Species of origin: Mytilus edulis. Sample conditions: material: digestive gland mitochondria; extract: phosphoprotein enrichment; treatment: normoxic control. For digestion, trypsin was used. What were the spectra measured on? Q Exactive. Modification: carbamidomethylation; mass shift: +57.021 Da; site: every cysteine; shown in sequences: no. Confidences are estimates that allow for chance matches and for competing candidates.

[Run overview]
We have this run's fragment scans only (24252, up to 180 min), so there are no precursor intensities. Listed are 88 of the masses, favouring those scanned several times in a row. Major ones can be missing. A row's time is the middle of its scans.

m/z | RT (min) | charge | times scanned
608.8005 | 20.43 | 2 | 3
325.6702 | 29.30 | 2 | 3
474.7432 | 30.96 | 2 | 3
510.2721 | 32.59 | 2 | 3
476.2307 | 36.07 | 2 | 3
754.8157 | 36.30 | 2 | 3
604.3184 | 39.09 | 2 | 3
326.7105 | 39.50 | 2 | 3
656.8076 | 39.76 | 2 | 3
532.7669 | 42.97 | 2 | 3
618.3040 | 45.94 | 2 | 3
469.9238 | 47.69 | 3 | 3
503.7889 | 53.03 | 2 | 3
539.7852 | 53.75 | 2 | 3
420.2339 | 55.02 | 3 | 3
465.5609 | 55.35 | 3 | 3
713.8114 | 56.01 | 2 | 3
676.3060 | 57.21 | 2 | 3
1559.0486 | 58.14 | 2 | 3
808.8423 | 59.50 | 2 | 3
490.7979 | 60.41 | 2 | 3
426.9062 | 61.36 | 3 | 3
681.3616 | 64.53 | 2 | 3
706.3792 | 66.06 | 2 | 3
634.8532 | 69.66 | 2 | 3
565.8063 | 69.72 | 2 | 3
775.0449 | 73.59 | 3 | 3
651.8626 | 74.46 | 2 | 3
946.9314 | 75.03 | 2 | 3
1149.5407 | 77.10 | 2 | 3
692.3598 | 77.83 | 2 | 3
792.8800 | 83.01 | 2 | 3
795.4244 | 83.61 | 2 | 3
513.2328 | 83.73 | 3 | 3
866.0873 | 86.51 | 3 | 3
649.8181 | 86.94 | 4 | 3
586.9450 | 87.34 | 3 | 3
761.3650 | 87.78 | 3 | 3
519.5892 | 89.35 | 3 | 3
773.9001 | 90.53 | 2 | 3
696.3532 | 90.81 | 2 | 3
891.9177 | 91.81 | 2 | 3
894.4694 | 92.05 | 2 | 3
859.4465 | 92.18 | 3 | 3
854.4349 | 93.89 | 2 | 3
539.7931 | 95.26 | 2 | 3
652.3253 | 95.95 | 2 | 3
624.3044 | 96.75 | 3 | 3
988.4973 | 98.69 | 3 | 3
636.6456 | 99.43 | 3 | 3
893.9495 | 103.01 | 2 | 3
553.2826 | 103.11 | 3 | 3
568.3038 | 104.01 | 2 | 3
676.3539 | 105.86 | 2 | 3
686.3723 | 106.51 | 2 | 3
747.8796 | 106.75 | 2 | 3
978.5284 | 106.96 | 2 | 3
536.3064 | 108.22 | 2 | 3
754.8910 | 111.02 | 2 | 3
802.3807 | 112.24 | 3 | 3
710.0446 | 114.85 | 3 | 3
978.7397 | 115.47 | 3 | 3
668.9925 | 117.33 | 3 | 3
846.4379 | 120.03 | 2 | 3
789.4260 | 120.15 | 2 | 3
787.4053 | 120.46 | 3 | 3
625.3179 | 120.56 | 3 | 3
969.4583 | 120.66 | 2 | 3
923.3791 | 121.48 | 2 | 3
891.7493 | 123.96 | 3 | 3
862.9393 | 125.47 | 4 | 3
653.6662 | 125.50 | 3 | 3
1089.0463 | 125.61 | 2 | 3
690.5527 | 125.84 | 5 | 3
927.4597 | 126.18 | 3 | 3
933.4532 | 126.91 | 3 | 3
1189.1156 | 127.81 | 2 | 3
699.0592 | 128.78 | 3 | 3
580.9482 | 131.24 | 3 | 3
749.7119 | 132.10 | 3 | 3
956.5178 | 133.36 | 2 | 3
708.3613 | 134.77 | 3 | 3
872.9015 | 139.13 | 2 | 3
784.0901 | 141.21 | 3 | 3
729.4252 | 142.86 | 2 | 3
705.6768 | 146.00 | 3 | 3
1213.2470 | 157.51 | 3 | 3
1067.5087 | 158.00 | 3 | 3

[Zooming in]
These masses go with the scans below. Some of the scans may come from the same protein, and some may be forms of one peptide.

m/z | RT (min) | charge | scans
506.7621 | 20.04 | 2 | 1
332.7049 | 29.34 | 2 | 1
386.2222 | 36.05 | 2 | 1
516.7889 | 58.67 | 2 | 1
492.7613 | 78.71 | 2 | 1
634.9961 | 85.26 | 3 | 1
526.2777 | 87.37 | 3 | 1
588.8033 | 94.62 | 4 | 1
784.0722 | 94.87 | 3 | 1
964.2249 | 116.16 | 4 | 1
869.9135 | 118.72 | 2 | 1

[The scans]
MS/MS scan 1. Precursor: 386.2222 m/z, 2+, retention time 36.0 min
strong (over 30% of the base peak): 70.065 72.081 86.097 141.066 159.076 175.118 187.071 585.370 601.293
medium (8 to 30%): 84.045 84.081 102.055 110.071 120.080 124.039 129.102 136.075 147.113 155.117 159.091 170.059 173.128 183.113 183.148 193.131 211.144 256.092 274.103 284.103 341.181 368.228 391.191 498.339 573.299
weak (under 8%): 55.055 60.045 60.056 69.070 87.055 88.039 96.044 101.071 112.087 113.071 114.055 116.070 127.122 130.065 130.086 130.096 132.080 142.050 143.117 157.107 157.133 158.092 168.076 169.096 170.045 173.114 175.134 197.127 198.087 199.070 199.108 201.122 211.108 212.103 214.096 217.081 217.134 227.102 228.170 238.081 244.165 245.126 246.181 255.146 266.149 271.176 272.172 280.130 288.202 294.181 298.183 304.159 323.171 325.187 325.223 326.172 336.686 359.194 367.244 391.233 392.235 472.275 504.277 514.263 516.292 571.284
Shortlist: no peptide assigned

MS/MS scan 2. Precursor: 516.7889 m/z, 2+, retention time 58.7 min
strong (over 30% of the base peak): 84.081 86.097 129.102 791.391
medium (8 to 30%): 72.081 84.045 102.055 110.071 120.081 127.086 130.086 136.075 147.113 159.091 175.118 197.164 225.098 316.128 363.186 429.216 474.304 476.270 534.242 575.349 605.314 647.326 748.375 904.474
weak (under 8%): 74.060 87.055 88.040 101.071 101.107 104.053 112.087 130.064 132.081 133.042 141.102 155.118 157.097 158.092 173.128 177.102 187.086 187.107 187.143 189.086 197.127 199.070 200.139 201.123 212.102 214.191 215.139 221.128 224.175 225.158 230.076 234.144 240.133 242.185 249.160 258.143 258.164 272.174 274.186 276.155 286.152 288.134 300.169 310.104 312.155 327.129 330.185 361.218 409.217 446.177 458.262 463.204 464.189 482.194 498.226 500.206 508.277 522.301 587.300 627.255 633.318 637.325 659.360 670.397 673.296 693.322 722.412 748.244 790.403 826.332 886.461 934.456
Shortlist:
  KLWELSEK, 99%
Peak annotations: 147.113: y1 | 276.155: y2 | 363.186: y3 | 476.270: y4 | 605.314: y5 | 791.391: y6 | 904.474: y7 | 242.185: b2 | 670.397: b5 | 886.461: b7 | 129.102: y1-H2O | 130.086: y1-NH3 | 258.143: y2-H2O | 458.262: y4-H2O | 587.300: y5-H2O | 224.175: b2-H2O | 225.158: b2-NH3 | 101.107: a1 | 214.191: a2 | 508.277: precursor-NH3++ | 84.045: imm. E-H2O | 84.081: imm. K-NH3 | 86.097: imm. L/I | 102.055: imm. E | 159.091: imm. W
Likely also present: HSSSTPNDFTLSVR [z=3] - 175.118: y1 | 225.098: b2 | 274.186: y2 | 361.218: y3 | 474.304: y4 | 500.206: b5 | 575.349: y5 | 826.332: b8

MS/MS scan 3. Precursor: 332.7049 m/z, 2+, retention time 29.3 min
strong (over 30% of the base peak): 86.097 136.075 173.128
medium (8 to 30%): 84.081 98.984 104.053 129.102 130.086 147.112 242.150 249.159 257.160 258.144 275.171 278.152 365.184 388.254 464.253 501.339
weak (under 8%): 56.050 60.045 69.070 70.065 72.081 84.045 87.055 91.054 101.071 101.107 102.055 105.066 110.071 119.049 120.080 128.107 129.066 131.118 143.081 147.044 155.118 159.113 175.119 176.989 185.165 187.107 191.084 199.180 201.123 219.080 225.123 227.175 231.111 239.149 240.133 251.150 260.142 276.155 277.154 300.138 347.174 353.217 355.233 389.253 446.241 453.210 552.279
Shortlist: no confident match

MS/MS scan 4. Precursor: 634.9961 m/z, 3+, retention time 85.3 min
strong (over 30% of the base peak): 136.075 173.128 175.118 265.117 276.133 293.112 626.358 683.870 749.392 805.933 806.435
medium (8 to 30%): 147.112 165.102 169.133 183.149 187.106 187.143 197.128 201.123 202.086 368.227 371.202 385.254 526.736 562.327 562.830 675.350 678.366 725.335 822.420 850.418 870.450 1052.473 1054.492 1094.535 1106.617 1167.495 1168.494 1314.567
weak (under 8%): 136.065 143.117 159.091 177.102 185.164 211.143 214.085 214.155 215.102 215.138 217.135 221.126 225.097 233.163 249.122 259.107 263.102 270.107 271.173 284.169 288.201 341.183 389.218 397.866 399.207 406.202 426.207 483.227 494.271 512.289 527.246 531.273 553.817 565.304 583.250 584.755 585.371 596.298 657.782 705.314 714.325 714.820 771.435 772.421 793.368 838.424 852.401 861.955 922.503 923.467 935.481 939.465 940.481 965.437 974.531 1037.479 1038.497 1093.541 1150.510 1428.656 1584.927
Shortlist:
  YEIMDGAPVRGESIPIR, 99%
Peak annotations: 175.118: y1 | 288.201: y2 | 385.254: y3 | 585.371: y5 | 771.435: y7 | 562.327: y10++ | 626.358: y12++ | 683.870: y13++ | 749.392: y14++ | 805.933: y15++ | 870.450: y16++ | 293.112: b2 | 271.173: y2-NH3 | 368.227: y3-NH3 | 1106.617: y10-NH3 | 553.817: y10-NH3++ | 265.117: a2 | 169.133: internal-PV-CO | 173.128: internal-SI-CO | 183.149: internal-IP-CO | 197.128: internal-PV | 201.123: internal-SI | 211.143: internal-IP | 136.075: imm. Y | 562.830: y10++ iso1 | 806.435: y15++ iso1

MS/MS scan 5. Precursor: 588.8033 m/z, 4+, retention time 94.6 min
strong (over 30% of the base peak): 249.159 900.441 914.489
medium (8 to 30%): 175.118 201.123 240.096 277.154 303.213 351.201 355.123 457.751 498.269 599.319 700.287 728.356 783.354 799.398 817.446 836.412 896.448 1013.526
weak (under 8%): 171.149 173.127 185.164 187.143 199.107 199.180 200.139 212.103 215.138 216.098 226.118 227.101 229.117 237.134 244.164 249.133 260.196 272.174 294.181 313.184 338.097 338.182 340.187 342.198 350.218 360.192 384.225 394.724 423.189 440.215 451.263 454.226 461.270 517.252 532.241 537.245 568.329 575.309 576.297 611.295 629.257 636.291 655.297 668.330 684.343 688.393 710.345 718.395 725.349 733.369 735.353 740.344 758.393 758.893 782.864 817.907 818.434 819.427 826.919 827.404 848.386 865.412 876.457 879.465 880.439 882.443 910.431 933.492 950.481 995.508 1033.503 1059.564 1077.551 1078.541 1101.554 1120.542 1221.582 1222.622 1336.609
Shortlist:
  EQDIIVHTLSHYPELNNSIK as its M+2 isotope, 70%
  EQ[Deamidated]DIIVHTLSHYPELNNSIK as its M+1 isotope, 20%
Deamidation and a 13C precursor both add about 1 Da.
Peak annotations for the leading candidate: 260.196: y2 | 461.270: y4 | 575.309: y5 | 688.393: y6 | 817.446: y7 | 914.489: y8 | 457.751: y8++ | 1077.551: y9 | 758.393: y13++ | 826.919: y14++ | 876.457: y15++ | 1059.564: y9-H2O | 817.907: y14-H2O++ | 240.096: b2-H2O | 355.123: b3-H2O | 710.345: b12-NH3++ | 758.893: y13++ iso1

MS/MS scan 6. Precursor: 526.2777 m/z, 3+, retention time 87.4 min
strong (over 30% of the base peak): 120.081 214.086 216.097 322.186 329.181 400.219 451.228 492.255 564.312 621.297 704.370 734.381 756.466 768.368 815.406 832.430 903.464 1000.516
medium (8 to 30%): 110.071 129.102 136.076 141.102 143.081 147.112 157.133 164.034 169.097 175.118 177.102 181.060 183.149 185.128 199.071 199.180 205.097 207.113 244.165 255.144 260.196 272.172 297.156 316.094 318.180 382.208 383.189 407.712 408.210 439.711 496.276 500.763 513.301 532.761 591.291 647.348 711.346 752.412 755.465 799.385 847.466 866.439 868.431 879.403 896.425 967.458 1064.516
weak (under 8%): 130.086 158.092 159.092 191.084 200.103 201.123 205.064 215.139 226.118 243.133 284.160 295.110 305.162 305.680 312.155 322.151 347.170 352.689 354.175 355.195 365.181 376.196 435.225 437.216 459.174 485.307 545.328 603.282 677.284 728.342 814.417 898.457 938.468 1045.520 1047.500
Shortlist:
  SQIAIPAQGM[Oxidation]IEFR, 99%
Peak annotations: 175.118: y1 | 322.186: y2 | 451.228: y3 | 226.118: y3++ | 564.312: y4 | 711.346: y5 | 768.368: y6 | 896.425: y7 | 967.458: y8 | 1064.516: y9 | 532.761: y9++ | 216.097: b2 | 329.181: b3 | 400.219: b4 | 513.301: b5 | 158.092: y1-NH3 | 305.162: y2-NH3 | 647.348: y5-CH4SO | 347.170: y5-H2O++ | 704.370: y6-CH4SO | 832.430: y7-CH4SO | 879.403: y7-NH3 | 439.711: y7-H2O++ | 903.464: y8-CH4SO | 1000.516: y9-CH4SO | 500.763: y9-CH4SO++ | 199.071: b2-NH3 | 312.155: b3-NH3 | 382.208: b4-H2O | 383.189: b4-NH3 | 496.276: b5-NH3 | 485.307: a5 | 297.156: internal-PAQ | 354.175: internal-PAQG | 120.081: imm. F

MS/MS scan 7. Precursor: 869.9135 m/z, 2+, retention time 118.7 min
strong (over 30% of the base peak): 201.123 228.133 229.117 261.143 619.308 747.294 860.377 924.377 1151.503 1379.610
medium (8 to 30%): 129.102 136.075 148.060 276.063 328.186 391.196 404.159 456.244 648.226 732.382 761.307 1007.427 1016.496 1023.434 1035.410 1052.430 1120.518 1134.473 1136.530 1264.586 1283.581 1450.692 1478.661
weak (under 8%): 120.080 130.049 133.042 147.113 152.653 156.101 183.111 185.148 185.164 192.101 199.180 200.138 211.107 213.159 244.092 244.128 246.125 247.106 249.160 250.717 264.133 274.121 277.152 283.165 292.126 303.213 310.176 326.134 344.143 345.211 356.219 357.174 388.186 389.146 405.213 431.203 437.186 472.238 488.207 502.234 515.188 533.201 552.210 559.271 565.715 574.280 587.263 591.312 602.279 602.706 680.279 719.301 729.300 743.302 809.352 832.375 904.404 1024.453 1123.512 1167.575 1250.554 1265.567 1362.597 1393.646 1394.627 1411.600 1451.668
Shortlist:
  DIVQYICDKEDVIE, 99%
Peak annotations: 148.060: y1 | 261.143: y2 | 1007.427: y8 | 1120.518: y9 | 1283.581: y10 | 229.117: b2 | 328.186: b3 | 456.244: b4 | 619.308: b5 | 732.382: b6 | 1264.586: b10 | 1379.610: b11 | 1478.661: b12 | 130.049: y1-H2O | 1265.567: y10-H2O | 1394.627: y11-NH3 | 211.107: b2-H2O | 310.176: b3-H2O | 602.279: b5-NH3 | 559.271: b9-H2O++ | 1362.597: b11-NH3 | 201.123: a2 | 591.312: a5 | 1450.692: a12 | 185.164: internal-IV-CO | 200.138: internal-VQ-CO | 213.159: internal-IV | 228.133: internal-VQ | 244.128: internal-DK | 246.125: internal-IC-CO | 249.160: internal-YI-CO | 264.133: internal-QY-CO | 274.121: internal-IC | 276.063: internal-CD | 277.152: internal-YI | 292.126: internal-QY | 326.134: internal-EDV-H2O | 344.143: internal-EDV | 389.146: internal-ICD | 391.196: internal-VQY | 404.159: internal-CDK | 405.213: internal-QYI | 437.186: internal-YIC | 472.238: internal-KEDV | 533.201: internal-CDKE | 552.210: internal-YICD | 133.042: imm. C(cam) | 136.075: imm. Y

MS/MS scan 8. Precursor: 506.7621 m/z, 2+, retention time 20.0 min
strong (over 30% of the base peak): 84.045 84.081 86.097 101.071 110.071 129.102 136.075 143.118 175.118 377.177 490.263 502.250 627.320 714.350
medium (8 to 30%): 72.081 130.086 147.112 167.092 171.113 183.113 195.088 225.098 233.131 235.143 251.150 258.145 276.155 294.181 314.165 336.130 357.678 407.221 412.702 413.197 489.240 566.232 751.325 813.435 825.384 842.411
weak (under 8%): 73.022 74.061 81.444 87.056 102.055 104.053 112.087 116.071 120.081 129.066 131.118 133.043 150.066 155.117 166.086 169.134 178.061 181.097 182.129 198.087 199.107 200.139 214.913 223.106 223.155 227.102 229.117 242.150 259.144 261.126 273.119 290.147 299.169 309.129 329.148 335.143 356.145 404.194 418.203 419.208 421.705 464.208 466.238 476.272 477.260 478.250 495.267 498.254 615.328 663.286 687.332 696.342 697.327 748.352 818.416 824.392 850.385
Shortlist:
  GLQSHISDR, 99%
Peak annotations: 175.118: y1 | 290.147: y2 | 377.177: y3 | 490.263: y4 | 627.320: y5 | 314.165: y5++ | 714.350: y6 | 357.678: y6++ | 842.411: y7 | 421.705: y7++ | 478.250: y8++ | 171.113: b2 | 299.169: b3 | 273.119: y2-NH3 | 696.342: y6-H2O | 697.327: y6-NH3 | 824.392: y7-H2O | 825.384: y7-NH3 | 412.702: y7-H2O++ | 413.197: y7-NH3++ | 143.118: a2 | 498.254: precursor-NH3++ | 223.155: internal-HI-CO | 225.098: internal-SH | 242.150: internal-LQ | 251.150: internal-HI | 466.238: internal-LQSH | 84.045: imm. Q-NH3 | 86.097: imm. L/I | 101.071: imm. Q | 110.071: imm. H | 112.087: imm. R-NH3

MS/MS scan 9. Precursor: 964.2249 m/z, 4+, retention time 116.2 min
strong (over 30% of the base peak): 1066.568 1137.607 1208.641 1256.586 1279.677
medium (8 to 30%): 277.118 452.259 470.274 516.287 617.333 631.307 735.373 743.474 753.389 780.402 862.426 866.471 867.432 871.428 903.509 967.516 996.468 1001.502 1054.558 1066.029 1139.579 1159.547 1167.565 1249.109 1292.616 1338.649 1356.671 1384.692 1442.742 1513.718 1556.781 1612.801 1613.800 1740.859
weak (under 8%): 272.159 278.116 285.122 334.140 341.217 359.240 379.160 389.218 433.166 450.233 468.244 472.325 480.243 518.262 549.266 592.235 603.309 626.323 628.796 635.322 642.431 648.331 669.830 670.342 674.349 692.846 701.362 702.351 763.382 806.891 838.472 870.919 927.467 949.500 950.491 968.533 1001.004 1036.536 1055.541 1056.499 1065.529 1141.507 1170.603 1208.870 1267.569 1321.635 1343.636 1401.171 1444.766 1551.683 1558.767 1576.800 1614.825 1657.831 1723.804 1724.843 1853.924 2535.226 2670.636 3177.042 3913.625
Shortlist:
  ELARPGELTSNTSYGFEFLQVEKPYESYTGANVR as its M+1 isotope, 99%
Peak annotations: 516.287: y5 | 617.333: y6 | 780.402: y7 | 867.432: y8 | 996.468: y9 | 1159.547: y10 | 1256.586: y11 | 628.796: y11++ | 1384.692: y12 | 692.846: y12++ | 1513.718: y13 | 1612.801: y14 | 806.891: y14++ | 1740.859: y15 | 870.919: y15++ | 1853.924: y16 | 927.467: y16++ | 1001.004: y17++ | 1065.529: y18++ | 1167.565: y20++ | 1249.109: y21++ | 1292.616: y22++ | 470.274: b4 | 753.389: b7 | 866.471: b8 | 967.516: b9 | 1054.558: b10 | 635.322: b12++ | 1356.671: b13 | 1723.804: b16 | 862.426: b16++ | 763.382: y7-NH3 | 1141.507: y10-H2O | 452.259: b4-H2O | 735.373: b7-H2O | 949.500: b9-H2O | 950.491: b9-NH3 | 1036.536: b10-H2O | 626.323: b12-H2O++ | 1338.649: b13-H2O | 669.830: b13-H2O++ | 1558.767: b15-H2O | 1724.843: b31-NH3++ | 838.472: a8 | 277.118: internal-FE | 334.140: internal-GFE | 341.217: internal-LQV | 389.218: internal-FLQ | 518.262: internal-EFLQ | 871.428: y15++ iso1 | 1001.502: y17++ iso1 | 1066.029: y18++ iso1 | 1613.800: y14 iso1

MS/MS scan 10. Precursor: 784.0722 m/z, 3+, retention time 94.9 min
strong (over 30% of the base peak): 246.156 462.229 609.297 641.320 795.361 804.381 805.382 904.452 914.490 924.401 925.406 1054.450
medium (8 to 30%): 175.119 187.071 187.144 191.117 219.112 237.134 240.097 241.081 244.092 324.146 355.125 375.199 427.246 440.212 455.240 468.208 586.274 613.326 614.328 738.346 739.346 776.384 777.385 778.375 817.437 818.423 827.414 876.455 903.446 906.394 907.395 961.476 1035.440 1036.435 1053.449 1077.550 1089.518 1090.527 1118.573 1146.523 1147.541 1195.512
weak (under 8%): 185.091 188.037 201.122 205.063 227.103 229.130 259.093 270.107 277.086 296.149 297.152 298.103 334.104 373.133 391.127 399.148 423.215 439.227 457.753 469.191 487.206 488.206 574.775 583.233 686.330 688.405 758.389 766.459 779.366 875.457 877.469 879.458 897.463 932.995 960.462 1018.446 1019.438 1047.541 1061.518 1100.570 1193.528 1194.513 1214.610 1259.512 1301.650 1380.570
Shortlist:
  EQDIIVHTLSHYPELNNSIK, 99%
Peak annotations: 817.437: y7 | 914.490: y8 | 457.753: y8++ | 1077.550: y9 | 1214.610: y10 | 1301.650: y11 | 758.389: y13++ | 876.455: y15++ | 932.995: y16++ | 373.133: b3 | 897.463: y8-NH3 | 240.097: b2-H2O | 241.081: b2-NH3 | 355.125: b3-H2O | 468.208: b4-H2O | 469.191: b4-NH3 | 1118.573: b10-H2O
Likely also present: AFVHWYVGEGM[Oxidation]EEGEFSEAR [z=3] - 175.119: y1 | 219.112: b2 | 246.156: y2 | 375.199: y3 | 455.240: b4 | 462.229: y4 | 609.297: y5 | 641.320: b5 | 795.361: y7 | 804.381: b6 | 903.446: b7 | 924.401: y8 | 960.462: b8 | 1053.449: y9 | 1089.518: b9

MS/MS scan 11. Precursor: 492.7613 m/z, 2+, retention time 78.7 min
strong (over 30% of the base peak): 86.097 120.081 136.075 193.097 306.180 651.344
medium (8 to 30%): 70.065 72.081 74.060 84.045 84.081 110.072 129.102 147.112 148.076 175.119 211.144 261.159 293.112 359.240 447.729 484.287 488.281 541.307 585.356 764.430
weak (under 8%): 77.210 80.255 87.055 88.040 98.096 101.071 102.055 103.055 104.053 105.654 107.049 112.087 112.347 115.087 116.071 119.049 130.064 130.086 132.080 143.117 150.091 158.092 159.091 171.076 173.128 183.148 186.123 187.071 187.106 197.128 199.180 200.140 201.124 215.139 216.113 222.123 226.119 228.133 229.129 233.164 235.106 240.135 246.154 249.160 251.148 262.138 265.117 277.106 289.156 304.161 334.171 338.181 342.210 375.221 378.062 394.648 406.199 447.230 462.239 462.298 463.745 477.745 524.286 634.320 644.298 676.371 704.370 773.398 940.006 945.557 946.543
Shortlist: none found

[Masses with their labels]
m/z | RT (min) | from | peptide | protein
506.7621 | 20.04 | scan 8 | GLQSHISDR | VPS26 (A0A8S3SWG4)
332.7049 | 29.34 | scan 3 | not assigned | -
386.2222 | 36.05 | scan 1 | not assigned | -
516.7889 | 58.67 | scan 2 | KLWELSEK | RDH12 (A0A8S3UEN6)
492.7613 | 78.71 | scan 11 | not assigned | -
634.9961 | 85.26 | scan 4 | YEIMDGAPVRGESIPIR | VPS26 (A0A8S3SWG4)
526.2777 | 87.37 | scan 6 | SQIAIPAQGM[Oxidation]IEFR | PURA (A0A8S3SWU9)
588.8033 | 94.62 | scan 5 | EQDIIVHTLSHYPELNNSIK as its M+2 isotope (uncertain) | VPS26 (A0A8S3SWG4)
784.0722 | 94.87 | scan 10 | EQDIIVHTLSHYPELNNSIK | VPS26 (A0A8S3SWG4)
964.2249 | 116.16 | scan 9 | ELARPGELTSNTSYGFEFLQVEKPYESYTGANVR as its M+1 isotope | VPS26 (A0A8S3SWG4)
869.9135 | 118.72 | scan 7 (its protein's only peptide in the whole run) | DIVQYICDKEDVIE | Acyl carrier protein (A0A8S3RL78) (rests on one peptide)

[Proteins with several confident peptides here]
- Scans 4, 5, 8, 9 and 10: 4 peptides of VPS26 (MEDL_38990, A0A8S3SWG4). These scans cover residues 99-132, 151-170, 238-254 and 320-328 of its 373 residues.